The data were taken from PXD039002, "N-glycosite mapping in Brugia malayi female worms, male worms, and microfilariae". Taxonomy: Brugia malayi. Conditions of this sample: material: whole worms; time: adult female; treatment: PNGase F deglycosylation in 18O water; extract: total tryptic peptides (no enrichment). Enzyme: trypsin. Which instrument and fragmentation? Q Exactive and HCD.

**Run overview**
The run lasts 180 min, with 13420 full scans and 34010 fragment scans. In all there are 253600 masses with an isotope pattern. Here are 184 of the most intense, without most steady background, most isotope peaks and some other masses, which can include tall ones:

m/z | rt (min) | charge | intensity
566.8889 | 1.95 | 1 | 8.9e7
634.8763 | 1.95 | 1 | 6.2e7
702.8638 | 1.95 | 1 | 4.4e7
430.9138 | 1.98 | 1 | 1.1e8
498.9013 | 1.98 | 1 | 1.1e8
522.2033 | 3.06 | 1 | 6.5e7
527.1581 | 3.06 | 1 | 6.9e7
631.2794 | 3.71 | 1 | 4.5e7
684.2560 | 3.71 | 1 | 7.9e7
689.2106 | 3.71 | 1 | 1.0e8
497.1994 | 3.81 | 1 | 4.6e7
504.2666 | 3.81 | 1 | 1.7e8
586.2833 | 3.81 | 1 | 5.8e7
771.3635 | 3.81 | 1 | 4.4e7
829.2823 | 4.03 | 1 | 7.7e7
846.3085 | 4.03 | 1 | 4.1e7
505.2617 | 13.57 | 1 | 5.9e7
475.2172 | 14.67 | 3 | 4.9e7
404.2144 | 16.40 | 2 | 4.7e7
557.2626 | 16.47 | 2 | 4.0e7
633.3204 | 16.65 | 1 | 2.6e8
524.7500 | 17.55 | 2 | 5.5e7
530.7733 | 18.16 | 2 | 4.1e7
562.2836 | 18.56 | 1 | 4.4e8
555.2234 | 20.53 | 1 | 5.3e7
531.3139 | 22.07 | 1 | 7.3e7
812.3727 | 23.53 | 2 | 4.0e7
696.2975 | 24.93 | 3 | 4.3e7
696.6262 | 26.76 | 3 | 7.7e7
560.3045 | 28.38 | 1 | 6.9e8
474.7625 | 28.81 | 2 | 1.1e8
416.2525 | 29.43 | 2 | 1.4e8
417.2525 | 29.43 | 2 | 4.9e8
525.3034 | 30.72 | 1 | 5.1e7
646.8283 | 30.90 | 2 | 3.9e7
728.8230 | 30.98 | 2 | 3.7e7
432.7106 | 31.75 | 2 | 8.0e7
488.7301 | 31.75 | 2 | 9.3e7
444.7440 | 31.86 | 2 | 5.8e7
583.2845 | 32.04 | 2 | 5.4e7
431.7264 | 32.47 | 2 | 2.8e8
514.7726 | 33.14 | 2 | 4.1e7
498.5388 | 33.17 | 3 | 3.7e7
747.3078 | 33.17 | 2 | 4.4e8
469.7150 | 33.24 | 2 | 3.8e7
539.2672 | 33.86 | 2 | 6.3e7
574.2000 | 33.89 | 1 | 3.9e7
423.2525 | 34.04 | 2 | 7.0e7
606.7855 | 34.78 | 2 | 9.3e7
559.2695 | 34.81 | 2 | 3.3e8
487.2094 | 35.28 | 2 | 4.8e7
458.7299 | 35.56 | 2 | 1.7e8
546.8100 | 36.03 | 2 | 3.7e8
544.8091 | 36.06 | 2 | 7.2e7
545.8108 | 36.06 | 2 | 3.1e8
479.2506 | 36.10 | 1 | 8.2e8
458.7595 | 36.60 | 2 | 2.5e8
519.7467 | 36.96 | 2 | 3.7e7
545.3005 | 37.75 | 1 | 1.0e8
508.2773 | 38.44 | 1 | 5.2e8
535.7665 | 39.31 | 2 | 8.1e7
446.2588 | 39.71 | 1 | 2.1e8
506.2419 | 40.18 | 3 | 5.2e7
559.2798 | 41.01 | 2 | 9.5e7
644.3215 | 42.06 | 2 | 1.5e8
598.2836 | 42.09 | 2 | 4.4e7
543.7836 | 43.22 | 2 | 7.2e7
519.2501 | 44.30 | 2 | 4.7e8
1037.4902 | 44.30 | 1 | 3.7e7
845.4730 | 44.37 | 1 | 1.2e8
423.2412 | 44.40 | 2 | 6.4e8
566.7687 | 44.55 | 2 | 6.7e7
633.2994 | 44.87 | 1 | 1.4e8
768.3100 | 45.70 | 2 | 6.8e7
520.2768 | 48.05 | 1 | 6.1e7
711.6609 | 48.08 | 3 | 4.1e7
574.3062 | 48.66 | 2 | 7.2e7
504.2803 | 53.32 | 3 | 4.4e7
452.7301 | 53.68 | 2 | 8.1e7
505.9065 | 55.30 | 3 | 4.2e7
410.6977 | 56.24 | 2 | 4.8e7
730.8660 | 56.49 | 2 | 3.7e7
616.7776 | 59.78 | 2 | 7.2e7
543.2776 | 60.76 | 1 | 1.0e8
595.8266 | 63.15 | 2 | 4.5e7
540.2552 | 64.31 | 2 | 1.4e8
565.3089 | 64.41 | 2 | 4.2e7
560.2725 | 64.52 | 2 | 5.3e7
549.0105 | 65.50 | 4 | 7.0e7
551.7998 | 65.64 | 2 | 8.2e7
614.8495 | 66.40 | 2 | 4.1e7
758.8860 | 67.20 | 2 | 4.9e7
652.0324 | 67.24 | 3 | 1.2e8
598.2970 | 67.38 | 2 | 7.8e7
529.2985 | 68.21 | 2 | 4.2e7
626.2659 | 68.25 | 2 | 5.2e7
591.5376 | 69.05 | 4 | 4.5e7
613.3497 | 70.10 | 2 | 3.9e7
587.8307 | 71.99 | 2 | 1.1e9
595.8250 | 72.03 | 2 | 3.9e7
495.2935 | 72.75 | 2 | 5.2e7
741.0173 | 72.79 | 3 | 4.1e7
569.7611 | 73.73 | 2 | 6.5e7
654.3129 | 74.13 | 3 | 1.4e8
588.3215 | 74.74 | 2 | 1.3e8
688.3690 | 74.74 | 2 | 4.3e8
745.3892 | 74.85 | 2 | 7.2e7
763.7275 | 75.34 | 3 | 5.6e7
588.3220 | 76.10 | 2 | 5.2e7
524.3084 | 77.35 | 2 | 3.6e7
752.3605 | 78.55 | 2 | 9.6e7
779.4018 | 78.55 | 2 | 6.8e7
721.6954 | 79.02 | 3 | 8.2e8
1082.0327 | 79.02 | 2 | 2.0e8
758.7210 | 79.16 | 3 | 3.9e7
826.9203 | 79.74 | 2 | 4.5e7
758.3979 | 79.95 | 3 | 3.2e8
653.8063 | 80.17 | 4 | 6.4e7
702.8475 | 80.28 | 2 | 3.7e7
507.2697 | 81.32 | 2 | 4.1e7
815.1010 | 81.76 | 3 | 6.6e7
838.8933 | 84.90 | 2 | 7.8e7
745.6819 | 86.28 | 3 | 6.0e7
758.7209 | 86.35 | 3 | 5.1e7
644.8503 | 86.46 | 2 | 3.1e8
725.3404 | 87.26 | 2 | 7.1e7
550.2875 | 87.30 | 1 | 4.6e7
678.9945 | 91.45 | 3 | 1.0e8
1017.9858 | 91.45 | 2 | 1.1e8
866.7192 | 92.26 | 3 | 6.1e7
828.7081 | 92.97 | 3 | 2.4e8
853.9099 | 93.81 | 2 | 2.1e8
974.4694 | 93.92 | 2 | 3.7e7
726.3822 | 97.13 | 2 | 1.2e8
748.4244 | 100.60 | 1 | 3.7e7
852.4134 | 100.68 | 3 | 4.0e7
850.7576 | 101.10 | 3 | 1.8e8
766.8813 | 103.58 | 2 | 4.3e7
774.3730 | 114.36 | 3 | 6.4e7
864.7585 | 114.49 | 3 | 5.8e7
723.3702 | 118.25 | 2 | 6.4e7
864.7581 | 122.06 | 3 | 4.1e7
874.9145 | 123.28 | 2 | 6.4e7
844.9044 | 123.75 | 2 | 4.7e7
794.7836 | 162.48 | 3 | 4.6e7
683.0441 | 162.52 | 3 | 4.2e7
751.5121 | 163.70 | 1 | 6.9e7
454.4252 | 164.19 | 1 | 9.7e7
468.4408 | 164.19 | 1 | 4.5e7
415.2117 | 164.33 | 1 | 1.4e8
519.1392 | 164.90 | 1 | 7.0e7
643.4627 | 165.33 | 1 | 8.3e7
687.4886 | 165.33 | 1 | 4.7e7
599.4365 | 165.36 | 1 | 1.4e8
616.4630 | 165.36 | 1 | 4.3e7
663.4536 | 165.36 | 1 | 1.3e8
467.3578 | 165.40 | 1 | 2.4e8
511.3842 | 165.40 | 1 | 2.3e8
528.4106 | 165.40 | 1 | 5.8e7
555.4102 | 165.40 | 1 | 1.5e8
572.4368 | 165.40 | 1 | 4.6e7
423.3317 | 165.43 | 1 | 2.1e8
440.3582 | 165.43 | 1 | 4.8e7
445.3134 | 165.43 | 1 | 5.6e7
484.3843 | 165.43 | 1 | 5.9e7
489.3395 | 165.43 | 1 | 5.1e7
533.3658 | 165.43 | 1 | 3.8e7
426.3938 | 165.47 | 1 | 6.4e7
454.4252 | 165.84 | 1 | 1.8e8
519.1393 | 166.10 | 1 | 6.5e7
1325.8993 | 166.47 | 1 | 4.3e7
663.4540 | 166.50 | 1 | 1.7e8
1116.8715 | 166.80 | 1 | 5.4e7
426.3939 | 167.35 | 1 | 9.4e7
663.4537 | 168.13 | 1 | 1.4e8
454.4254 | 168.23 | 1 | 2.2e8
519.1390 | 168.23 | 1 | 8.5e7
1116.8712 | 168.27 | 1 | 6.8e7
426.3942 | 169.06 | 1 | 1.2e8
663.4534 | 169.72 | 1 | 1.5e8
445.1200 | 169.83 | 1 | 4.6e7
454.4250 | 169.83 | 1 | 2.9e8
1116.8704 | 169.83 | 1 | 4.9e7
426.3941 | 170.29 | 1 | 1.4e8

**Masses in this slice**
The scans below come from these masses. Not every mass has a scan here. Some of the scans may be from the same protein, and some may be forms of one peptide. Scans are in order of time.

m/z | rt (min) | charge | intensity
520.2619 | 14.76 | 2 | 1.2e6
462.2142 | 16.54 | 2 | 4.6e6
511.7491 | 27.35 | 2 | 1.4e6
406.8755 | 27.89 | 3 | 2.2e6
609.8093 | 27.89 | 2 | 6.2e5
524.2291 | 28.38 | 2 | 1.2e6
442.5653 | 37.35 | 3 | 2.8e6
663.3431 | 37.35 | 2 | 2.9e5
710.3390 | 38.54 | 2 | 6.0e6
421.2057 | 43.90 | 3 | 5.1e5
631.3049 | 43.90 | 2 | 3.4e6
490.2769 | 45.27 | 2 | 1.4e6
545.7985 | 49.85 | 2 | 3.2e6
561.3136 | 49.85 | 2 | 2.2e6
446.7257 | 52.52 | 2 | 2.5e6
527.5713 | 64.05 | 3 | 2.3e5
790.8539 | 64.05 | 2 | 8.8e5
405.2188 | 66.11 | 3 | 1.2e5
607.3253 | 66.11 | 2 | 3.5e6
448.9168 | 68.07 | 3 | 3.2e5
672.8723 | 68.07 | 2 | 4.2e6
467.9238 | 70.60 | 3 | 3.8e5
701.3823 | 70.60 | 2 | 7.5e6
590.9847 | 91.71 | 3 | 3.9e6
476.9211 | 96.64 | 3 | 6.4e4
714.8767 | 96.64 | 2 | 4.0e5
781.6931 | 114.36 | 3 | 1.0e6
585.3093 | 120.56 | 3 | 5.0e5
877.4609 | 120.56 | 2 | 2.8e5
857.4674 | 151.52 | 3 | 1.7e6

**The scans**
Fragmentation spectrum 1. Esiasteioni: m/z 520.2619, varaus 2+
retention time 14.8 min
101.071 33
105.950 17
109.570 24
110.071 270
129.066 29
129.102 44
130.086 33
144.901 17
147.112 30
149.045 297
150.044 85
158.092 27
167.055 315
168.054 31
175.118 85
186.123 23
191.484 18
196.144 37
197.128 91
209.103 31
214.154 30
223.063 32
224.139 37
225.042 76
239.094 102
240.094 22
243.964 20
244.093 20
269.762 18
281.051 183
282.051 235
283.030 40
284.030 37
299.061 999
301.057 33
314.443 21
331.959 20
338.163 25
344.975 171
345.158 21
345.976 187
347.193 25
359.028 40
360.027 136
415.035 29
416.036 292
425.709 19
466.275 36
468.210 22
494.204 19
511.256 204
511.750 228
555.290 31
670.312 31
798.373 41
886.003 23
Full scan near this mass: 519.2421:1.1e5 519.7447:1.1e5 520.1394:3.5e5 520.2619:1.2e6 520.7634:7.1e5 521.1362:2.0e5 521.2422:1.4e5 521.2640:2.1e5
Top candidate: QLQDAHAEK
Estimated confidence: 99%
Source protein: Major antigen (Bma-lfi-1.2, A0A4E9EQ38)
Peak assignments:
m/z 101.071: a1
m/z 110.071: immonium H
m/z 129.102: y1-H2O
m/z 130.086: y1-NH3
m/z 147.112: y1
m/z 214.154: a2
m/z 224.139: b2-H2O
m/z 338.163: b6-H2O++
m/z 347.193: y3
m/z 468.210: b4-NH3
m/z 511.256: precursor-H2O++
m/z 511.750: precursor-NH3++
m/z 555.290: y5
m/z 670.312: y6
m/z 798.373: y7

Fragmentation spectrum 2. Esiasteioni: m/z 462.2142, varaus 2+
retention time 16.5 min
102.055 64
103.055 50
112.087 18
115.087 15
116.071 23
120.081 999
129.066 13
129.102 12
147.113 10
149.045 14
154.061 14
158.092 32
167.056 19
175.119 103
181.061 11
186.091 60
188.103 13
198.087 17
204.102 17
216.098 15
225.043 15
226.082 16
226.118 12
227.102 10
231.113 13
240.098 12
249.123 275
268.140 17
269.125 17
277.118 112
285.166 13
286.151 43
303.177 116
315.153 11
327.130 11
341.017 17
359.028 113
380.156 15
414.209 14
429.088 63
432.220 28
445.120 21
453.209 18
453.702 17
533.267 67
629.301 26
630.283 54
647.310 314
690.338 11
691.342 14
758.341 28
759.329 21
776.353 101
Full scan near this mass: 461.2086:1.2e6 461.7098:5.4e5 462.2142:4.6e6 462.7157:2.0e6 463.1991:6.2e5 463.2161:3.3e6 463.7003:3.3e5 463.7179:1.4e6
Top candidate: FENTEQR
Estimated confidence: 99%
Source protein: Major antigen (Bma-lfi-1.2, A0A4E9EQ38)
Peak assignments:
m/z 102.055: immonium E
m/z 112.087: immonium R-NH3
m/z 120.081: immonium F
m/z 158.092: y1-NH3
m/z 175.119: y1
m/z 188.103: internal NT-CO
m/z 198.087: internal NT-H2O
m/z 216.098: internal NT
m/z 249.123: a2
m/z 277.118: b2
m/z 285.166: y2-H2O
m/z 286.151: y2-NH3
m/z 303.177: y2
m/z 315.153: y5-H2O++
m/z 414.209: y3-H2O
m/z 432.220: y3
m/z 453.209: precursor-H2O++
m/z 453.702: precursor-NH3++
m/z 533.267: y4
m/z 629.301: y5-H2O
m/z 630.283: y5-NH3
m/z 647.310: y5
m/z 758.341: y6-H2O
m/z 759.329: y6-NH3
m/z 776.353: y6

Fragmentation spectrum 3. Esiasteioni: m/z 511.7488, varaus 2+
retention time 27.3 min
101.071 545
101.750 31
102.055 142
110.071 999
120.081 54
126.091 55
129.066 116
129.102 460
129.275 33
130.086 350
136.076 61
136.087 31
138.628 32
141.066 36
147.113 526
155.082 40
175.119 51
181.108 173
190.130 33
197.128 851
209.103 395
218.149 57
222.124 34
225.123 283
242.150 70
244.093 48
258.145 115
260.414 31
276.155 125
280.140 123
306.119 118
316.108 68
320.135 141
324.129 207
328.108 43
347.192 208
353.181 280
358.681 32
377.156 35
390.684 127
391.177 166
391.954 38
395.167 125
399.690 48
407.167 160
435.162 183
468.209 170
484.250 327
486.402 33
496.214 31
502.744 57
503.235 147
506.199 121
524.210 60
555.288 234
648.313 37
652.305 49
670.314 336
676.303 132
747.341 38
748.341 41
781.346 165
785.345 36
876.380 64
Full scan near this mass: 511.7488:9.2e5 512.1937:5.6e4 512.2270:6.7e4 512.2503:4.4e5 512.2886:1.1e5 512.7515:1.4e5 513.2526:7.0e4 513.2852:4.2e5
Compared with scan 1, this peptide measures about 17.03 Da lighter. Shared peaks include that scan's y1, y3, y5 and y6.
Top candidate: (pyro)-QLQDAHAEK
Estimated confidence: 99%
Source protein: Major antigen (Bma-lfi-1.2, A0A4E9EQ38)
Peak assignments:
m/z 101.071: immonium Q
m/z 102.055: immonium E
m/z 110.071: immonium H
m/z 129.102: y1-H2O
m/z 130.086: y1-NH3
m/z 147.113: y1
m/z 181.108: internal AH-CO
m/z 197.128: a2
m/z 209.103: internal AH
m/z 225.123: b2
m/z 242.150: internal LQ
m/z 244.093: internal QD
m/z 258.145: y2-H2O
m/z 276.155: y2
m/z 280.140: internal AHA
m/z 324.129: internal DAH
m/z 347.192: y3
m/z 353.181: b3
m/z 390.684: y7-H2O++
m/z 391.177: y7-NH3++
m/z 395.167: internal DAHA
m/z 399.690: y7++
m/z 468.209: b4
m/z 484.250: y4
m/z 502.744: precursor-H2O++
m/z 503.235: precursor-NH3++
m/z 555.288: y5
m/z 648.313: a6
m/z 652.305: y6-H2O
m/z 670.314: y6
m/z 676.303: b6
m/z 747.341: b7
m/z 781.346: y7-NH3
m/z 876.380: b8

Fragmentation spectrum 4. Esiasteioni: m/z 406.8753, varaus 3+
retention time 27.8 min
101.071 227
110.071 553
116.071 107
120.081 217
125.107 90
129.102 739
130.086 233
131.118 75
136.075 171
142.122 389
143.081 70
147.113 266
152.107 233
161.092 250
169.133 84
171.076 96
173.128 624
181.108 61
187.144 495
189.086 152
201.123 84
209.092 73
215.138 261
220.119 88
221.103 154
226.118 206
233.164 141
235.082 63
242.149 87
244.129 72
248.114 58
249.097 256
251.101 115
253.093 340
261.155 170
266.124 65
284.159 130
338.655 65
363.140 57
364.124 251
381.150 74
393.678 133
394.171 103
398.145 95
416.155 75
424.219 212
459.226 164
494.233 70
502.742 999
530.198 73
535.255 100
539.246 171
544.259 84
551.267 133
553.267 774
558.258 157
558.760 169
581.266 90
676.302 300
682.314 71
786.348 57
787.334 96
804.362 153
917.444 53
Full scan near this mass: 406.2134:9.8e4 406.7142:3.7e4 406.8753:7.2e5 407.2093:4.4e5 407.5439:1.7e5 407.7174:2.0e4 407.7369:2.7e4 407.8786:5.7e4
Top candidate: LTSLQHDYNK
Estimated confidence: 99%
Source protein: Major antigen (Bma-lfi-1.2, A0A4E9EQ38)
Peak assignments:
m/z 101.071: immonium Q
m/z 110.071: immonium H
m/z 129.102: y1-H2O
m/z 130.086: y1-NH3
m/z 136.075: immonium Y
m/z 147.113: y1
m/z 161.092: internal TS-CO
m/z 171.076: internal TS-H2O
m/z 173.128: internal SL-CO
m/z 187.144: a2
m/z 189.086: internal TS
m/z 201.123: internal SL
m/z 215.138: b2
m/z 242.149: internal LQ
m/z 244.129: y2-NH3
m/z 253.093: internal HD
m/z 261.155: y2
m/z 266.124: internal QH
m/z 284.159: b3-H2O
m/z 338.655: y5++
m/z 381.150: internal QHD
m/z 393.678: y6-H2O++
m/z 394.171: y6-NH3++
m/z 416.155: internal HDY
m/z 424.219: y3
m/z 459.226: y7++
m/z 494.233: y8-NH3++
m/z 502.742: y8++
m/z 530.198: internal HDYN
m/z 539.246: y4
m/z 544.259: y9-H2O++
m/z 553.267: y9++
m/z 676.302: y5
m/z 786.348: y6-H2O
m/z 787.334: y6-NH3
m/z 804.362: y6
m/z 917.444: y7

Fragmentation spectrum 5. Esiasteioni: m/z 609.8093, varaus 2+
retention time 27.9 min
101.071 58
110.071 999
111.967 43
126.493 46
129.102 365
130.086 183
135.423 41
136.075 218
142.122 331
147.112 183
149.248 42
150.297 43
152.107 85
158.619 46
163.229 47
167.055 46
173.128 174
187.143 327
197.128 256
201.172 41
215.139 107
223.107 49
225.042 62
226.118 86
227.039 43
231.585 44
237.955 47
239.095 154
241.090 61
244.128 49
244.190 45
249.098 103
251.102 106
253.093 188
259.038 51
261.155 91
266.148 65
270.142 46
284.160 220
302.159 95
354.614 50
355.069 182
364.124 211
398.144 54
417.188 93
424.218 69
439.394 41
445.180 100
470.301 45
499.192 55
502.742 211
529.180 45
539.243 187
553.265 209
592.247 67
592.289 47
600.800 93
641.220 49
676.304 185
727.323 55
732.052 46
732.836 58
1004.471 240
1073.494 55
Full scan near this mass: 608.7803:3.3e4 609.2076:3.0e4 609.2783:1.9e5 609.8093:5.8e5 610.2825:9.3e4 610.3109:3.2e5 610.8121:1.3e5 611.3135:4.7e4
The same neutral mass as scan 4, at another charge and at about the same time. Shared peaks include scan 4's b2, y1, y2, y3, y4, y5, y8++ and y9++.
Top candidate: LTSLQHDYNK
Estimated confidence: 99%
Source protein: Major antigen (Bma-lfi-1.2, A0A4E9EQ38)
Peak assignments:
m/z 101.071: immonium Q
m/z 110.071: immonium H
m/z 129.102: y1-H2O
m/z 130.086: y1-NH3
m/z 136.075: immonium Y
m/z 147.112: y1
m/z 187.143: a2
m/z 197.128: b2-H2O
m/z 215.139: b2
m/z 244.128: y2-NH3
m/z 253.093: internal HD
m/z 261.155: y2
m/z 284.160: b3-H2O
m/z 424.218: y3
m/z 502.742: y8++
m/z 539.243: y4
m/z 553.265: y9++
m/z 600.800: precursor-H2O++
m/z 676.304: y5
m/z 1004.471: y8

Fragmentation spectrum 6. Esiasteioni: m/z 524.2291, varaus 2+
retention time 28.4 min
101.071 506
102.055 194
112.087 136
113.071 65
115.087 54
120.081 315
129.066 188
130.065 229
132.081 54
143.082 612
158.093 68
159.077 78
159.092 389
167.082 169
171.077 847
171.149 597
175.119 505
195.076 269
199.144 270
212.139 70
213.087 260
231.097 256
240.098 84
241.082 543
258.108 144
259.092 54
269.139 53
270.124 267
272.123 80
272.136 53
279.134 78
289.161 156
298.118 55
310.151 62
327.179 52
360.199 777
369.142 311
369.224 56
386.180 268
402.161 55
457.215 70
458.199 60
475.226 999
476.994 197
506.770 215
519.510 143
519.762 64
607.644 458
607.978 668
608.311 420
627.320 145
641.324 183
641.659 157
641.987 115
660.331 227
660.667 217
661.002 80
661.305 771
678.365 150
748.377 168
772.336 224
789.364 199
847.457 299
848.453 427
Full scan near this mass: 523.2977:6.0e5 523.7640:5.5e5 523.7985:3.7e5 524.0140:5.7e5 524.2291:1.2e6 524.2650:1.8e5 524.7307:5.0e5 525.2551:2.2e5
Top candidate: EEQWDANR
Estimated confidence: 99%
Source protein: Major antigen (Bma-lfi-1.2, A0A4E9EQ38)
Peak assignments:
m/z 101.071: immonium Q
m/z 102.055: a1
m/z 112.087: immonium R-NH3
m/z 158.093: y1-NH3
m/z 159.092: immonium W
m/z 175.119: y1
m/z 231.097: a2
m/z 241.082: b2-H2O
m/z 259.092: b2
m/z 272.136: y2-NH3
m/z 289.161: y2
m/z 360.199: y3
m/z 369.142: b3-H2O
m/z 386.180: y6-H2O++
m/z 457.215: y4-H2O
m/z 458.199: y4-NH3
m/z 475.226: y4
m/z 661.305: y5
m/z 772.336: y6-NH3
m/z 789.364: y6

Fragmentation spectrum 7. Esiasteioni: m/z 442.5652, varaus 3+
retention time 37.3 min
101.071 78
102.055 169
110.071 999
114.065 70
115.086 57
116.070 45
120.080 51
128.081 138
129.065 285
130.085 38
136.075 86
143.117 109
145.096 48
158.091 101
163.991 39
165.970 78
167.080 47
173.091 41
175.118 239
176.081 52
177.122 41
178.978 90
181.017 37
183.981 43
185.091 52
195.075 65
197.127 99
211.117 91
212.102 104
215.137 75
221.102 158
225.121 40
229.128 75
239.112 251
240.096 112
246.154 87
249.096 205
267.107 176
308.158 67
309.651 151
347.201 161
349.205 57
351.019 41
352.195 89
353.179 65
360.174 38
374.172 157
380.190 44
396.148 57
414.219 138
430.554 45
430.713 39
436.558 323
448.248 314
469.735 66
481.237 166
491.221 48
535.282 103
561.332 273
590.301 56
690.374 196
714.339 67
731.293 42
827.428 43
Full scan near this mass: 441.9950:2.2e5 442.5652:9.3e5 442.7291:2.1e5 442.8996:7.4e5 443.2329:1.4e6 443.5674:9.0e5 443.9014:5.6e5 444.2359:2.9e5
Top candidate: QQLEHELTTAR
Estimated confidence: 99%
Source protein: Major antigen (Bma-lfi-1.2, A0A4E9EQ38)
Peak assignments:
m/z 101.071: a1
m/z 102.055: immonium E
m/z 110.071: immonium H
m/z 145.096: internal TA-CO
m/z 158.091: y1-NH3
m/z 173.091: internal TA
m/z 175.118: y1
m/z 197.127: internal LT-H2O
m/z 215.137: internal LT
m/z 229.128: a2
m/z 239.112: b2-H2O
m/z 240.096: b2-NH3
m/z 246.154: y2
m/z 249.096: internal EH-H2O
m/z 267.107: internal EH
m/z 309.651: b5-H2O++
m/z 347.201: y3
m/z 352.195: b3-H2O
m/z 353.179: b3-NH3
m/z 374.172: b6-H2O++
m/z 380.190: internal LEH
m/z 396.148: internal EHE
m/z 414.219: y7++
m/z 430.713: b7-H2O++
m/z 436.558: precursor-H2O+++
m/z 448.248: y4
m/z 469.735: y8-H2O++
m/z 481.237: b4-H2O
m/z 535.282: y9++
m/z 561.332: y5
m/z 590.301: y10-H2O++
m/z 690.374: y6
m/z 827.428: y7

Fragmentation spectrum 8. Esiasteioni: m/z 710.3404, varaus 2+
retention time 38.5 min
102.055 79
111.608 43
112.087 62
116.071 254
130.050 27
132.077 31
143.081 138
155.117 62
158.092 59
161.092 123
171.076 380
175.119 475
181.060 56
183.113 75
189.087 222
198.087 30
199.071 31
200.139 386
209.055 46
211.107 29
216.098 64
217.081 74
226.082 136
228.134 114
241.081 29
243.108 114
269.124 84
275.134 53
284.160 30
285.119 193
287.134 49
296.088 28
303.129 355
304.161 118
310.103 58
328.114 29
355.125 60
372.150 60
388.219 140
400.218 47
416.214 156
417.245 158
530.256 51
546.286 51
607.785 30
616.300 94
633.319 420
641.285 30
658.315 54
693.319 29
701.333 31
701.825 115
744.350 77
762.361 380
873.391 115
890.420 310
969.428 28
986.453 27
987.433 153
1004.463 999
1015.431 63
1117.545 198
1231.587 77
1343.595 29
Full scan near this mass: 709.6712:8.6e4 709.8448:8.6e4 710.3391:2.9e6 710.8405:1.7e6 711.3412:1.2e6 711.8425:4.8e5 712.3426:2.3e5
Top candidate: STNINQESELER
Estimated confidence: 99%
Source protein: Major antigen (Bma-lfi-1.2, A0A4E9EQ38)
Peak assignments:
m/z 102.055: immonium E
m/z 112.087: immonium R-NH3
m/z 158.092: y1-NH3
m/z 161.092: a2
m/z 171.076: b2-H2O
m/z 175.119: y1
m/z 189.087: b2
m/z 198.087: internal TN-H2O
m/z 199.071: internal ES-H2O
m/z 200.139: internal NI-CO
m/z 216.098: internal TN
m/z 217.081: internal ES
m/z 228.134: internal NI
m/z 243.108: internal NQ
m/z 275.134: a3
m/z 285.119: b3-H2O
m/z 287.134: y2-NH3
m/z 303.129: b3
m/z 304.161: y2
m/z 372.150: internal NQE
m/z 388.219: a4
m/z 400.218: y3-NH3
m/z 416.214: b4
m/z 417.245: y3
m/z 530.256: b5
m/z 546.286: y4
m/z 607.785: y10-NH3++
m/z 616.300: y10++
m/z 633.319: y5
m/z 641.285: b6-NH3
m/z 658.315: b6
m/z 701.333: precursor-H2O++
m/z 701.825: precursor-NH3++
m/z 744.350: y6-H2O
m/z 762.361: y6
m/z 873.391: y7-NH3
m/z 890.420: y7
m/z 986.453: y8-H2O
m/z 987.433: y8-NH3
m/z 1004.463: y8
m/z 1117.545: y9
m/z 1231.587: y10

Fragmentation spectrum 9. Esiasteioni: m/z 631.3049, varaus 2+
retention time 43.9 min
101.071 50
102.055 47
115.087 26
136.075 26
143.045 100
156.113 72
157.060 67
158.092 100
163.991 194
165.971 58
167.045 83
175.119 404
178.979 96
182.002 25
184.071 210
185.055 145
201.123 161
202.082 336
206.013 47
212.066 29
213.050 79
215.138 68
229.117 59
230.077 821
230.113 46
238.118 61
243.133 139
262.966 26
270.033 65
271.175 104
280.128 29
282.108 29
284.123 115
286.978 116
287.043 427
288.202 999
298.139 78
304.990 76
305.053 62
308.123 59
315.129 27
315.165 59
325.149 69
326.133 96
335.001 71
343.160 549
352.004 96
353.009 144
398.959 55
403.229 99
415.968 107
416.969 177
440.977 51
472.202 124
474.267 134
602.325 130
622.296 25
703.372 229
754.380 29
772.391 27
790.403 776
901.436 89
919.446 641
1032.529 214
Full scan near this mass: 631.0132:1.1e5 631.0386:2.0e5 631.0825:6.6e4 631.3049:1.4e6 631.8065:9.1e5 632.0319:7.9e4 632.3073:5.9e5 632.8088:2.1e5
Top candidate: NDLESTQADLR
Estimated confidence: 99%
Source protein: Major antigen (Bma-lfi-1.2, A0A4E9EQ38)
Peak assignments:
m/z 101.071: immonium Q
m/z 102.055: immonium E
m/z 158.092: y1-NH3
m/z 175.119: y1
m/z 201.123: internal DL-CO
m/z 202.082: a2
m/z 212.066: b2-H2O
m/z 213.050: b2-NH3
m/z 215.138: internal LE-CO
m/z 229.117: internal DL
m/z 230.077: b2
m/z 230.113: internal TQ
m/z 243.133: internal LE
m/z 271.175: y2-NH3
m/z 288.202: y2
m/z 315.129: internal QAD
m/z 315.165: a3
m/z 325.149: b3-H2O
m/z 326.133: b3-NH3
m/z 343.160: b3
m/z 403.229: y3
m/z 472.202: b4
m/z 474.267: y4
m/z 602.325: y5
m/z 622.296: precursor-H2O++
m/z 703.372: y6
m/z 772.391: y7-H2O
m/z 790.403: y7
m/z 901.436: y8-H2O
m/z 919.446: y8
m/z 1032.529: y9

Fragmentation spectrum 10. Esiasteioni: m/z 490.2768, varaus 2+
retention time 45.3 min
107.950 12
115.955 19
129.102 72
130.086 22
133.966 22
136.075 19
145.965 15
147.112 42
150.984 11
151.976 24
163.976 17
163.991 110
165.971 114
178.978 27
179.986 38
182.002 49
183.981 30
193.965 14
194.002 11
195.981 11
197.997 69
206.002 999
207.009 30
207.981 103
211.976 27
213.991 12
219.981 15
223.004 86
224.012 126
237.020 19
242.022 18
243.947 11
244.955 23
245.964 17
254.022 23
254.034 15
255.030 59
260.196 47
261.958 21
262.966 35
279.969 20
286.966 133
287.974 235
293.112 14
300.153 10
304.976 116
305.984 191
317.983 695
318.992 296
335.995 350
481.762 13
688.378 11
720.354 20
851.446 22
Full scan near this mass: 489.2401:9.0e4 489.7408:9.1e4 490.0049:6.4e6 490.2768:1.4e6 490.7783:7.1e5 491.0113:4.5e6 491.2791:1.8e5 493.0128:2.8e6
Top candidate: KYELADLK
Estimated confidence: 90%
Source protein: Major antigen (Bma-lfi-1.2, A0A4E9EQ38)
Peak assignments:
m/z 129.102: y1-H2O
m/z 130.086: y1-NH3
m/z 136.075: immonium Y
m/z 147.112: y1
m/z 260.196: y2
m/z 481.762: precursor-NH3++
m/z 688.378: y6
m/z 720.354: b6
m/z 851.446: y7

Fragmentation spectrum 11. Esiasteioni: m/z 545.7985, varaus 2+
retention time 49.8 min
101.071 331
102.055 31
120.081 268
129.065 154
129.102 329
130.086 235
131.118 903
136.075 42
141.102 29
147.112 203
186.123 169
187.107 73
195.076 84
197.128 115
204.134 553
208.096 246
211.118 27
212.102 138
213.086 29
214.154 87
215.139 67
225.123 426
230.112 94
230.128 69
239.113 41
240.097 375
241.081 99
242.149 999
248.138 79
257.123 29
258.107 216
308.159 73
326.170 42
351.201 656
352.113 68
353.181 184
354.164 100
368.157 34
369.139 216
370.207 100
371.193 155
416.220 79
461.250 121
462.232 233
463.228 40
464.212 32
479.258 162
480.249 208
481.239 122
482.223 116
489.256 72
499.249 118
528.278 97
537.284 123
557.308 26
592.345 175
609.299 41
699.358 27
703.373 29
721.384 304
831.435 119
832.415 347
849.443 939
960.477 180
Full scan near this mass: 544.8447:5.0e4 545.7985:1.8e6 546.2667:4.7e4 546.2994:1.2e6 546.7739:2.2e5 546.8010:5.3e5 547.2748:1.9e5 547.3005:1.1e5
Top candidate: LQQELQFGK
Estimated confidence: 99%
Source protein: Major antigen (Bma-lfi-1.2, A0A4E9EQ38)
Peak assignments:
m/z 101.071: immonium Q
m/z 102.055: immonium E
m/z 120.081: immonium F
m/z 129.102: y1-H2O
m/z 130.086: y1-NH3
m/z 147.112: y1
m/z 186.123: y2-H2O
m/z 187.107: y2-NH3
m/z 204.134: y2
m/z 214.154: a2
m/z 225.123: b2-NH3
m/z 230.112: internal QE-CO
m/z 240.097: internal QE-H2O
m/z 242.149: b2
m/z 257.123: internal QQ
m/z 258.107: internal QE
m/z 351.201: y3
m/z 353.181: b3-NH3
m/z 370.207: b3
m/z 371.193: internal QEL
m/z 416.220: y7-H2O++
m/z 461.250: y4-H2O
m/z 462.232: y4-NH3
m/z 479.258: y4
m/z 480.249: y8-H2O++
m/z 481.239: b4-H2O
m/z 482.223: b4-NH3
m/z 489.256: y8++
m/z 499.249: b4
m/z 537.284: precursor-NH3++
m/z 592.345: y5
m/z 703.373: y6-H2O
m/z 721.384: y6
m/z 831.435: y7-H2O
m/z 832.415: y7-NH3
m/z 849.443: y7
m/z 960.477: y8-NH3

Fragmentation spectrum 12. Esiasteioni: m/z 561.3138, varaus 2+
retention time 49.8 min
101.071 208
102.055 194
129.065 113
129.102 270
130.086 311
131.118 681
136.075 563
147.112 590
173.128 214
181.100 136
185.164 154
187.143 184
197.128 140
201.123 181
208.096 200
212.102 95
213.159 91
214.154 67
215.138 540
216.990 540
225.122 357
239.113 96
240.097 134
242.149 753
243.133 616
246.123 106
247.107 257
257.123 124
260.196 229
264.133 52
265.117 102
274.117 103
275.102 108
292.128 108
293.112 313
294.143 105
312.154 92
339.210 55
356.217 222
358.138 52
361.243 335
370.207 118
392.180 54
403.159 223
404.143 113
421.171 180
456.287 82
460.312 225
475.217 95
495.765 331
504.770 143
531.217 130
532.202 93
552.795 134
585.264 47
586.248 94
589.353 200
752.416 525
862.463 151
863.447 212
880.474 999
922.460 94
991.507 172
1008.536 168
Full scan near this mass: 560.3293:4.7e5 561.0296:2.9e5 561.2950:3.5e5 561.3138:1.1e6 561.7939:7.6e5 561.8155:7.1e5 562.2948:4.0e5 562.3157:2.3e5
Top candidate: IQQYEVTIK
Estimated confidence: 99%
Source protein: Major antigen (Bma-lfi-1.2, A0A4E9EQ38)
Peak assignments:
m/z 101.071: immonium Q
m/z 102.055: immonium E
m/z 129.102: y1-H2O
m/z 130.086: y1-NH3
m/z 136.075: immonium Y
m/z 147.112: y1
m/z 173.128: internal VT-CO
m/z 187.143: internal TI-CO
m/z 197.128: internal TI-H2O
m/z 201.123: internal VT
m/z 214.154: a2
m/z 215.138: internal TI
m/z 225.122: b2-NH3
m/z 242.149: b2
m/z 257.123: internal QQ
m/z 260.196: y2
m/z 264.133: internal QY-CO
m/z 265.117: internal YE-CO
m/z 275.102: internal YE-H2O
m/z 292.128: internal QY
m/z 293.112: internal YE
m/z 361.243: y3
m/z 370.207: b3
m/z 392.180: internal YEV
m/z 403.159: internal QYE-H2O
m/z 421.171: internal QYE
m/z 460.312: y4
m/z 495.765: y8-H2O++
m/z 504.770: y8++
m/z 552.795: precursor-NH3++
m/z 589.353: y5
m/z 752.416: y6
m/z 862.463: y7-H2O
m/z 863.447: y7-NH3
m/z 880.474: y7
m/z 991.507: y8-NH3
m/z 1008.536: y8

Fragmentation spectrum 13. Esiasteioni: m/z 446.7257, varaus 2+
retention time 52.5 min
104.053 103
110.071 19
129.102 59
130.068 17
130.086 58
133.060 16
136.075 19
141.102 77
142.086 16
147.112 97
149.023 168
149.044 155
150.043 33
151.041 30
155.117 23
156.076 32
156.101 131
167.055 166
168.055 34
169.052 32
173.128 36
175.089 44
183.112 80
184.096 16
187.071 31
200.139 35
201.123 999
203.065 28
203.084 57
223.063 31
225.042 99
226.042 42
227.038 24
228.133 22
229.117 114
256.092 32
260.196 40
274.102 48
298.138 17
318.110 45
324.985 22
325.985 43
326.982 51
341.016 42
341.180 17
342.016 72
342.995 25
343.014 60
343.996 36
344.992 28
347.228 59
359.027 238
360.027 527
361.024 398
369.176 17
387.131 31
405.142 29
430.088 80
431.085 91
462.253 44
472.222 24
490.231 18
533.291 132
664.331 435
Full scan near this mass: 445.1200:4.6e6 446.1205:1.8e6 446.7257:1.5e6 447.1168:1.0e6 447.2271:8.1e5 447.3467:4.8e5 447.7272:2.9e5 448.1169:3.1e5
Top candidate: DIMADSLK
Estimated confidence: 99%
Source protein: Major antigen (Bma-lfi-1.2, A0A4E9EQ38)
Peak assignments:
m/z 104.053: immonium M
m/z 129.102: y1-H2O
m/z 130.086: y1-NH3
m/z 147.112: y1
m/z 201.123: a2
m/z 229.117: b2
m/z 256.092: internal ADS-H2O
m/z 260.196: y2
m/z 274.102: internal ADS
m/z 318.110: internal MAD
m/z 347.228: y3
m/z 405.142: internal MADS
m/z 462.253: y4
m/z 533.291: y5
m/z 664.331: y6

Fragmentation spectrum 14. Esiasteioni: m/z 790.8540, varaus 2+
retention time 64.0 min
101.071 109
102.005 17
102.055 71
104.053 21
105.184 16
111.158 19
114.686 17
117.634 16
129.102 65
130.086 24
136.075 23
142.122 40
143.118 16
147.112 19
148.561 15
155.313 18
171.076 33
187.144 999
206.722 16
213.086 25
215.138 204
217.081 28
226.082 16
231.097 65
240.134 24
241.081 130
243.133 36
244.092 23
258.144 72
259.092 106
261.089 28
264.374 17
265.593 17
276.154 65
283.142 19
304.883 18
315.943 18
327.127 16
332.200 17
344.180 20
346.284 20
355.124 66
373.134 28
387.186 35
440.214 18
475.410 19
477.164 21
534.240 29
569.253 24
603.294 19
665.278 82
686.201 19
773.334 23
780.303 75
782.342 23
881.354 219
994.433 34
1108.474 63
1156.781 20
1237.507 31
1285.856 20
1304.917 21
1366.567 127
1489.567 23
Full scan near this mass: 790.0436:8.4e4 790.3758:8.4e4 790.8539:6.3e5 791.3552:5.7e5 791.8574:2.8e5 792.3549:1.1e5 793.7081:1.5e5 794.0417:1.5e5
Top candidate: TIEENLTDMEEEK
Estimated confidence: 99%
Source protein: Major antigen (Bma-lfi-1.2, A0A4E9EQ38)
Peak assignments:
m/z 102.055: immonium E
m/z 104.053: immonium M
m/z 129.102: y1-H2O
m/z 130.086: y1-NH3
m/z 147.112: y1
m/z 187.144: a2
m/z 215.138: b2
m/z 217.081: internal TD
m/z 226.082: internal EN-H2O
m/z 231.097: internal EE-CO
m/z 241.081: internal EE-H2O
m/z 243.133: internal IE
m/z 244.092: internal EN
m/z 258.144: y2-H2O
m/z 259.092: internal EE
m/z 261.089: internal ME
m/z 276.154: y2
m/z 344.180: b3
m/z 355.124: internal EEN-H2O
m/z 373.134: internal EEN
m/z 387.186: y3-H2O
m/z 477.164: internal TDME
m/z 534.240: y4
m/z 569.253: b5-H2O
m/z 665.278: y5
m/z 780.303: y6
m/z 782.342: precursor-NH3++
m/z 881.354: y7
m/z 994.433: y8
m/z 1108.474: y9
m/z 1237.507: y10
m/z 1366.567: y11

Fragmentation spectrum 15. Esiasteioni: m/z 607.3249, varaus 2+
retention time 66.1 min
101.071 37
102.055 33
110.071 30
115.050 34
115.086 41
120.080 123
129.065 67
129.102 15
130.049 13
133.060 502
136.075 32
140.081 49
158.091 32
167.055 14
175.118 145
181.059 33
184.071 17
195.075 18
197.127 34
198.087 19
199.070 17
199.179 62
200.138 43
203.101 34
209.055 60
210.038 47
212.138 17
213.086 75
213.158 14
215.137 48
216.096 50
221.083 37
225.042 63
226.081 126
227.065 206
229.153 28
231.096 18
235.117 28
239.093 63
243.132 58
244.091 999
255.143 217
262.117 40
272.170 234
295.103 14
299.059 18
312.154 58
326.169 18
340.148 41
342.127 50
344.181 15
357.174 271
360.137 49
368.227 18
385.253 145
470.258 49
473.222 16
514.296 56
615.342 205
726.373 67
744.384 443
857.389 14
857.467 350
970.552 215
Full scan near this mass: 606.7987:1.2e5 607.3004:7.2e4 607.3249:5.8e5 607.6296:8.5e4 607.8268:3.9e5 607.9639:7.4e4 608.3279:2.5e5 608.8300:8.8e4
Top candidate: DQLIETEIPR
Estimated confidence: 99%
Source protein: Major antigen (Bma-lfi-1.2, A0A4E9EQ38)
Peak assignments:
m/z 101.071: immonium Q
m/z 102.055: immonium E
m/z 158.091: y1-NH3
m/z 175.118: y1
m/z 203.101: internal ET-CO
m/z 213.086: internal ET-H2O
m/z 215.137: internal IE-CO
m/z 216.096: a2
m/z 226.081: b2-H2O
m/z 227.065: b2-NH3
m/z 231.096: internal ET
m/z 243.132: internal IE
m/z 244.091: b2
m/z 255.143: y2-NH3
m/z 272.170: y2
m/z 326.169: internal IET-H2O
m/z 340.148: b3-NH3
m/z 342.127: internal ETE-H2O
m/z 344.181: internal IET
m/z 357.174: b3
m/z 360.137: internal ETE
m/z 368.227: y3-NH3
m/z 385.253: y3
m/z 470.258: b4
m/z 473.222: internal IETE
m/z 514.296: y4
m/z 615.342: y5
m/z 726.373: y6-H2O
m/z 744.384: y6
m/z 857.467: y7
m/z 970.552: y8

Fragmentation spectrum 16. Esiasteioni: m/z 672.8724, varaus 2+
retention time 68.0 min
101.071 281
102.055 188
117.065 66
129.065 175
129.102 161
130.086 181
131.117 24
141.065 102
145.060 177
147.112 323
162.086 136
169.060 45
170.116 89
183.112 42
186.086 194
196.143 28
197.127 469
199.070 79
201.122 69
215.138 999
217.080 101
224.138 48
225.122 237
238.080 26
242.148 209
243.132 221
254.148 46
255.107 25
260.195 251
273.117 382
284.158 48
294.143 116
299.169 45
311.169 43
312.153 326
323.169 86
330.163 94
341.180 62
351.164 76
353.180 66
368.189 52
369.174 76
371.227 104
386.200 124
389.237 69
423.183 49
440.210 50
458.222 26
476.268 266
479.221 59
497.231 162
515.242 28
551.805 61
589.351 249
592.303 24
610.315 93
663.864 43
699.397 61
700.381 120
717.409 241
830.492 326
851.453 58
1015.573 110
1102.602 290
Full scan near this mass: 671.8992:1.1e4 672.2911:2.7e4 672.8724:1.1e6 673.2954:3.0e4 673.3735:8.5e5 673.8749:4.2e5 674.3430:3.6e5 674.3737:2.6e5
Top candidate: ELSGQLQLSEIK
Estimated confidence: 99%
Source protein: Major antigen (Bma-lfi-1.2, A0A4E9EQ38)
Peak assignments:
m/z 101.071: immonium Q
m/z 102.055: a1
m/z 117.065: internal SG-CO
m/z 129.102: y1-H2O
m/z 130.086: y1-NH3
m/z 145.060: internal SG
m/z 147.112: y1
m/z 183.112: internal LS-H2O
m/z 186.086: internal GQ
m/z 199.070: internal SE-H2O
m/z 201.122: internal LS
m/z 215.138: a2
m/z 217.080: internal SE
m/z 225.122: b2-H2O
m/z 242.148: internal QL
m/z 243.132: b2
m/z 255.107: internal SGQ-H2O
m/z 260.195: y2
m/z 273.117: internal SGQ
m/z 299.169: internal GQL
m/z 312.153: b3-H2O
m/z 330.163: b3
m/z 369.174: b4-H2O
m/z 371.227: y3-H2O
m/z 386.200: internal LSGQ
m/z 389.237: y3
m/z 458.222: internal QLSE
m/z 476.268: y4
m/z 497.231: b5-H2O
m/z 515.242: b5
m/z 551.805: y10++
m/z 589.351: y5
m/z 610.315: b6-H2O
m/z 663.864: precursor-H2O++
m/z 699.397: y6-H2O
m/z 700.381: y6-NH3
m/z 717.409: y6
m/z 830.492: y7
m/z 851.453: b8-H2O
m/z 1015.573: y9
m/z 1102.602: y10

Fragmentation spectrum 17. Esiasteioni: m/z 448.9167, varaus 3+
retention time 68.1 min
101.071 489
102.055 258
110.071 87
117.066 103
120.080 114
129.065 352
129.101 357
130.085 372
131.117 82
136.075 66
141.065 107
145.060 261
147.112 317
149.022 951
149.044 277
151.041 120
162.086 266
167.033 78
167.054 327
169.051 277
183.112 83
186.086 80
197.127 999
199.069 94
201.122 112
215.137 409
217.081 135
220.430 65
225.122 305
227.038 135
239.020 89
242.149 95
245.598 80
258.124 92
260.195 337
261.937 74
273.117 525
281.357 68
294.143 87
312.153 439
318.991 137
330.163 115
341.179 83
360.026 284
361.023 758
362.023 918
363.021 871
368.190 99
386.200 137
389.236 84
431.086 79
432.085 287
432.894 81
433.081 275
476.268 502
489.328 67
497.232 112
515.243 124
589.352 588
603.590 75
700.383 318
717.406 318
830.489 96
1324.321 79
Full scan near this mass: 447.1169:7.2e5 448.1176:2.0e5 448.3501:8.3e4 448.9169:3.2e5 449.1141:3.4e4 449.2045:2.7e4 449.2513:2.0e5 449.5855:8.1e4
Same neutral mass as scan 16, in a different charge state and at about the same time. Recurring here: that scan's b5, y1, y2, y3, y4, y5, y6 and y7.
Top candidate: ELSGQLQLSEIK
Estimated confidence: 99%
Source protein: Major antigen (Bma-lfi-1.2, A0A4E9EQ38)
Peak assignments:
m/z 101.071: immonium Q
m/z 102.055: a1
m/z 129.101: y1-H2O
m/z 130.085: y1-NH3
m/z 147.112: y1
m/z 215.137: a2
m/z 225.122: b2-H2O
m/z 260.195: y2
m/z 273.117: internal SGQ
m/z 312.153: b3-H2O
m/z 330.163: b3
m/z 386.200: internal LSGQ
m/z 389.236: y3
m/z 476.268: y4
m/z 497.232: b5-H2O
m/z 515.243: b5
m/z 589.352: y5
m/z 700.383: y6-NH3
m/z 717.406: y6
m/z 830.489: y7

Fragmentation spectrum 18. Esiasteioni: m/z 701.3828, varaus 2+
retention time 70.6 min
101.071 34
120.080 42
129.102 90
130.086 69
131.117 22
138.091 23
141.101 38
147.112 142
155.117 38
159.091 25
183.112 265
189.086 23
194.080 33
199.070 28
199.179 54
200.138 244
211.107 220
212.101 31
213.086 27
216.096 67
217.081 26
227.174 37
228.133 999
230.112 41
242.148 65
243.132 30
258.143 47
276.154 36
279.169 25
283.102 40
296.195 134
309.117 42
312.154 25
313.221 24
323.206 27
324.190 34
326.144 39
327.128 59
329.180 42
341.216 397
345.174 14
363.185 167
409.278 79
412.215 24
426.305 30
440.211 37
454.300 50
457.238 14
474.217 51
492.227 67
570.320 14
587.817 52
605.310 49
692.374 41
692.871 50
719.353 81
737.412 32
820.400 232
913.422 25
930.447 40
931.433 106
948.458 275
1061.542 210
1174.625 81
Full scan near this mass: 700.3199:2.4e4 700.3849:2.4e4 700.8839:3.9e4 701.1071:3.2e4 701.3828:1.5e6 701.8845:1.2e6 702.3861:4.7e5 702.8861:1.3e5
Top candidate: LNLLQTNLESEK
Estimated confidence: 99%
Source protein: Major antigen (Bma-lfi-1.2, A0A4E9EQ38)
Peak assignments:
m/z 101.071: immonium Q
m/z 129.102: y1-H2O
m/z 130.086: y1-NH3
m/z 147.112: y1
m/z 189.086: internal ES-CO
m/z 199.070: internal ES-H2O
m/z 199.179: internal LL-CO
m/z 200.138: a2
m/z 211.107: b2-NH3
m/z 212.101: internal QT-H2O
m/z 216.096: internal TN
m/z 217.081: internal ES
m/z 227.174: internal LL
m/z 228.133: b2
m/z 230.112: internal QT
m/z 242.148: internal LQ
m/z 243.132: internal LE
m/z 258.143: y2-H2O
m/z 276.154: y2
m/z 313.221: a3
m/z 323.206: b3-H2O
m/z 324.190: b3-NH3
m/z 329.180: internal TNL
m/z 341.216: b3
m/z 345.174: y3-H2O
m/z 363.185: y3
m/z 426.305: a4
m/z 454.300: b4
m/z 457.238: internal LQTN
m/z 474.217: y4-H2O
m/z 492.227: y4
m/z 587.817: y10++
m/z 605.310: y5
m/z 692.374: precursor-H2O++
m/z 692.871: precursor-NH3++
m/z 719.353: y6
m/z 820.400: y7
m/z 930.447: y8-H2O
m/z 931.433: y8-NH3
m/z 948.458: y8
m/z 1061.542: y9
m/z 1174.625: y10

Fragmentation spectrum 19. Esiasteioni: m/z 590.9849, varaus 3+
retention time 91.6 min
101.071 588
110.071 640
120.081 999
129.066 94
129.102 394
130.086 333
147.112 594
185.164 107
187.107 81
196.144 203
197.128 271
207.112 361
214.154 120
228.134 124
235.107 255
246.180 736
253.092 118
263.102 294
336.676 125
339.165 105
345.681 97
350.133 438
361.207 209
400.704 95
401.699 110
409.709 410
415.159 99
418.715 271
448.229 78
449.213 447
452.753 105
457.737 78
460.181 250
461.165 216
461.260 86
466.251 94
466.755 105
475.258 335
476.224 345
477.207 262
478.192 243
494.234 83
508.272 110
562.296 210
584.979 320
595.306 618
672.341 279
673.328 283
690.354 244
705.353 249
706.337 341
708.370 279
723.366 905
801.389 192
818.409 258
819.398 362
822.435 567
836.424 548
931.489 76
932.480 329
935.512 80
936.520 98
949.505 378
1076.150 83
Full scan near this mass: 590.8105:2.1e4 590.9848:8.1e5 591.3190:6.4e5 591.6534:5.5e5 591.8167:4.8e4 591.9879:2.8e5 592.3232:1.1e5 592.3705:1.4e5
Top candidate: QLDHLTQLVQSFDVK
Estimated confidence: 99%
Source protein: Major antigen (Bma-lfi-1.2, A0A4E9EQ38)
Peak assignments:
m/z 101.071: a1
m/z 110.071: immonium H
m/z 120.081: immonium F
m/z 129.102: y1-H2O
m/z 130.086: y1-NH3
m/z 147.112: y1
m/z 207.112: internal SF-CO
m/z 214.154: a2
m/z 228.134: internal VQ
m/z 235.107: internal SF
m/z 246.180: y2
m/z 253.092: internal DH
m/z 263.102: internal FD
m/z 339.165: b3-H2O
m/z 345.681: b6-H2O++
m/z 350.133: internal SFD
m/z 361.207: y3
m/z 409.709: b7-H2O++
m/z 418.715: b7++
m/z 466.251: b8-H2O++
m/z 466.755: b8-H2O++ 13C
m/z 475.258: b8++
m/z 476.224: b4-H2O
m/z 477.207: b4-NH3
m/z 478.192: internal QSFD
m/z 494.234: b4
m/z 508.272: y4
m/z 584.979: precursor-H2O+++
m/z 595.306: y5
m/z 690.354: b6-H2O
m/z 705.353: y6-H2O
m/z 706.337: y6-NH3
m/z 708.370: b6
m/z 723.366: y6
m/z 818.409: b7-H2O
m/z 819.398: b7-NH3
m/z 822.435: y7
m/z 836.424: b7
m/z 931.489: b8-H2O
m/z 932.480: b8-NH3
m/z 935.512: y8
m/z 949.505: b8

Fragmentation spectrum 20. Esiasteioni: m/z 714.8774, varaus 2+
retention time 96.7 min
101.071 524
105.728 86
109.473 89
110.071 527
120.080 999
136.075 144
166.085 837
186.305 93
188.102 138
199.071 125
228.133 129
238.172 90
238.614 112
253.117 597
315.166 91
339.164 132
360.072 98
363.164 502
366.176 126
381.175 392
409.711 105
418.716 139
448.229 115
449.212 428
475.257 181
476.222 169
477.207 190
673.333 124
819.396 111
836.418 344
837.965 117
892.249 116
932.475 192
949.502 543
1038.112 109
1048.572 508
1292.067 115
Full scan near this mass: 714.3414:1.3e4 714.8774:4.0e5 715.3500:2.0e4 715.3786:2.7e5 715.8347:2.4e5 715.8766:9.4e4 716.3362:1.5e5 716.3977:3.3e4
Against scan 19, the neutral mass is about 342.19 Da lighter. Recurring here: that scan's b7, b7++, b8 and b8++. Shifted by that mass: scan 19's y4 to 166.085 (y1 here), y5 to 253.117 (y2 here), y6 to 381.175 (y3 here).
Top candidate: QLDHLTQLVQSF
Estimated confidence: 90%
Source protein: Major antigen (Bma-lfi-1.2, A0A4E9EQ38)
Peak assignments:
m/z 101.071: a1
m/z 110.071: immonium H
m/z 120.080: immonium F
m/z 166.085: y1
m/z 228.133: internal VQ
m/z 253.117: y2
m/z 315.166: internal VQS
m/z 339.164: b3-H2O
m/z 363.164: y3-H2O
m/z 366.176: internal LDH
m/z 381.175: y3
m/z 409.711: b7-H2O++
m/z 418.716: b7++
m/z 475.257: b8++
m/z 476.222: b4-H2O
m/z 477.207: b4-NH3
m/z 819.396: b7-NH3
m/z 836.418: b7
m/z 932.475: b8-NH3
m/z 949.502: b8
m/z 1048.572: b9

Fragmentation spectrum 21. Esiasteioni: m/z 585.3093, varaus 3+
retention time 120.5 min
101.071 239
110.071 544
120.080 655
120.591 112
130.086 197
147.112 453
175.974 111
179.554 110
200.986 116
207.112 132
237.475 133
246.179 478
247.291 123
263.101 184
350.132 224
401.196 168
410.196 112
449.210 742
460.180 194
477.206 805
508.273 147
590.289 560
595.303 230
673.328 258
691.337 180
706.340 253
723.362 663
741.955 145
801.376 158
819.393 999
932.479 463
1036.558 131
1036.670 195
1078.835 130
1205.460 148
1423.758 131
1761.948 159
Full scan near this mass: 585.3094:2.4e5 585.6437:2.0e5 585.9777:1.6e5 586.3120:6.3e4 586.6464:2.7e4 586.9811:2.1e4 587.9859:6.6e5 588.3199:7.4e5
Relative to scan 19, this peptide measures about 17.03 Da lighter. The peaks in common include that scan's y1, y2, y4, y5 and y6. Shifted by that mass: that scan's b4 to 477.206, b6 to 691.337, b7 to 819.393, b8 to 932.479.
Top candidate: (pyro)-QLDHLTQLVQSFDVK
Estimated confidence: 99%
Source protein: Major antigen (Bma-lfi-1.2, A0A4E9EQ38)
Peak assignments:
m/z 101.071: immonium Q
m/z 110.071: immonium H
m/z 120.080: immonium F
m/z 130.086: y1-NH3
m/z 147.112: y1
m/z 207.112: b2-H2O
m/z 246.179: y2
m/z 263.101: internal FD
m/z 350.132: internal SFD
m/z 401.196: b7-H2O++
m/z 449.210: a4
m/z 460.180: b4-NH3
m/z 477.206: b4
m/z 508.273: y4
m/z 590.289: b5
m/z 595.303: y5
m/z 673.328: b6-H2O
m/z 691.337: b6
m/z 706.340: y6-NH3
m/z 723.362: y6
m/z 801.376: b7-H2O
m/z 819.393: b7
m/z 932.479: b8

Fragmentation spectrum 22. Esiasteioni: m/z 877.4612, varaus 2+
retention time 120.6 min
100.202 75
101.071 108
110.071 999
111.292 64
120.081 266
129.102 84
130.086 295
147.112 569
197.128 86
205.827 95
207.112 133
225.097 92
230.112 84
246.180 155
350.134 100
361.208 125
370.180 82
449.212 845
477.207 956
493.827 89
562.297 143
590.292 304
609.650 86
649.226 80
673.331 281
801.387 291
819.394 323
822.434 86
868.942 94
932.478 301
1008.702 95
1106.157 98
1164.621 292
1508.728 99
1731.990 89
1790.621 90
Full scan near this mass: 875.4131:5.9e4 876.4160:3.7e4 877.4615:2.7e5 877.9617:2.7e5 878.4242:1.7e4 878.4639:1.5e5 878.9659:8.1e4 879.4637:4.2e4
Same neutral mass as scan 21, at another charge and at about the same time. Recurring here: that scan's b4, b5, b7, b8, y1 and y2.
Top candidate: (pyro)-QLDHLTQLVQSFDVK
Estimated confidence: 99%
Source protein: Major antigen (Bma-lfi-1.2, A0A4E9EQ38)
Peak assignments:
m/z 101.071: immonium Q
m/z 110.071: immonium H
m/z 120.081: immonium F
m/z 129.102: y1-H2O
m/z 130.086: y1-NH3
m/z 147.112: y1
m/z 197.128: a2
m/z 207.112: b2-H2O
m/z 230.112: internal TQ
m/z 246.180: y2
m/z 350.134: internal SFD
m/z 361.208: y3
m/z 449.212: a4
m/z 477.207: b4
m/z 562.297: a5
m/z 590.292: b5
m/z 673.331: b6-H2O
m/z 801.387: b7-H2O
m/z 819.394: b7
m/z 822.434: y7
m/z 868.942: precursor-NH3++
m/z 932.478: b8
m/z 1164.621: y10
m/z 1508.728: b13

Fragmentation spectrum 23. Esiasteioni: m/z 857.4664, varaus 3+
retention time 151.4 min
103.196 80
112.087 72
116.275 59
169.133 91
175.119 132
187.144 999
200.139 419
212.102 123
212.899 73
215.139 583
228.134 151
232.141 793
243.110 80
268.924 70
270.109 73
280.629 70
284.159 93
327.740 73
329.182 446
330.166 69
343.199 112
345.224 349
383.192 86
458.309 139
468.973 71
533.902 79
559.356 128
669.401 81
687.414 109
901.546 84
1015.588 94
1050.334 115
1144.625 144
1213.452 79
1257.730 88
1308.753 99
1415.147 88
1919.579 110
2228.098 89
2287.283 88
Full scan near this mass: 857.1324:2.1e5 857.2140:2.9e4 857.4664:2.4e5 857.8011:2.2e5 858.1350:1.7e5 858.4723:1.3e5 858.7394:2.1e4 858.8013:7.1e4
Top candidate: TINIGETLDINQLENTLQTLIGR selected as M+1
Estimated confidence: 98%
Source protein: Major antigen (Bma-lfi-1.2, A0A4E9EQ38)
Peak assignments:
m/z 112.087: immonium R-NH3
m/z 175.119: y1
m/z 187.144: a2
m/z 200.139: internal IN-CO
m/z 215.139: b2
m/z 228.134: internal IN
m/z 232.141: y2
m/z 243.110: internal NQ
m/z 329.182: b3
m/z 330.166: internal TLD
m/z 343.199: internal TLQ
m/z 345.224: y3
m/z 458.309: y4
m/z 559.356: y5
m/z 669.401: y6-H2O
m/z 687.414: y6
m/z 901.546: y8
m/z 1015.588: y9
m/z 1144.625: y10

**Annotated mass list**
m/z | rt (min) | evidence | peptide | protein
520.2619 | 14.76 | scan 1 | QLQDAHAEK | Bma-lfi-1.2
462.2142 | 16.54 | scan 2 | FENTEQR | Bma-lfi-1.2
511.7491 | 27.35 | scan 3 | (pyro)-QLQDAHAEK | Bma-lfi-1.2
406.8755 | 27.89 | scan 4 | LTSLQHDYNK | Bma-lfi-1.2
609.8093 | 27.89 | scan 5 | LTSLQHDYNK | Bma-lfi-1.2
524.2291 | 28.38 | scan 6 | EEQWDANR | Bma-lfi-1.2
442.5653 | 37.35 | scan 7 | QQLEHELTTAR | Bma-lfi-1.2
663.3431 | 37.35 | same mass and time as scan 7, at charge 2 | QQLEHELTTAR | Bma-lfi-1.2
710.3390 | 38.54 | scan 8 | STNINQESELER | Bma-lfi-1.2
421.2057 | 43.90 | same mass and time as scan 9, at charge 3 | NDLESTQADLR | Bma-lfi-1.2
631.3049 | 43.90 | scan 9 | NDLESTQADLR | Bma-lfi-1.2
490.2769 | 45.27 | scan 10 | KYELADLK | Bma-lfi-1.2
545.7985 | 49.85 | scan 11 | LQQELQFGK | Bma-lfi-1.2
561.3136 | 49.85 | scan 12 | IQQYEVTIK | Bma-lfi-1.2
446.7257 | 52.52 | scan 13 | DIMADSLK | Bma-lfi-1.2
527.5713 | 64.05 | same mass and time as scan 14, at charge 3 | TIEENLTDMEEEK | Bma-lfi-1.2
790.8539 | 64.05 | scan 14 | TIEENLTDMEEEK | Bma-lfi-1.2
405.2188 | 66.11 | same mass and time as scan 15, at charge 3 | DQLIETEIPR | Bma-lfi-1.2
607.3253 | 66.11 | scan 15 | DQLIETEIPR | Bma-lfi-1.2
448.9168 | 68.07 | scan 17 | ELSGQLQLSEIK | Bma-lfi-1.2
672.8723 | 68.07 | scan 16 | ELSGQLQLSEIK | Bma-lfi-1.2
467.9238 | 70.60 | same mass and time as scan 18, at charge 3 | LNLLQTNLESEK | Bma-lfi-1.2
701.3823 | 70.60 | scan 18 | LNLLQTNLESEK | Bma-lfi-1.2
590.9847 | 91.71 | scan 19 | QLDHLTQLVQSFDVK | Bma-lfi-1.2
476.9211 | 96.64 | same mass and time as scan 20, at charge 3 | QLDHLTQLVQSF | Bma-lfi-1.2
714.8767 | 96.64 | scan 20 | QLDHLTQLVQSF | Bma-lfi-1.2
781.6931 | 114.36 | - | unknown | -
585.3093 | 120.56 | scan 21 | (pyro)-QLDHLTQLVQSFDVK | Bma-lfi-1.2
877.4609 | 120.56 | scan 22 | (pyro)-QLDHLTQLVQSFDVK | Bma-lfi-1.2
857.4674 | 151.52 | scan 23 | TINIGETLDINQLENTLQTLIGR selected as M+1 | Bma-lfi-1.2

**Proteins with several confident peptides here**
- Scans 1, 2, 3, 4, 5, 6, 7, 8, 9, 10, 11, 12, 13, 14, 15, 16, 17, 18, 19, 20, 21, 22 and 23: 18 peptides of Major antigen (Bma-lfi-1.2, A0A4E9EQ38). These scans cover residues 1296-1307, 1312-1320, 1346-1360, 1392-1400, 1439-1446, 1449-1465, 1471-1478, 1500-1509, 1529-1551, 1589-1601, 1662-1672, 1678-1685, 1702-1713, 1722-1733, 1794-1804 and 1827-1835 of its 2163 residues.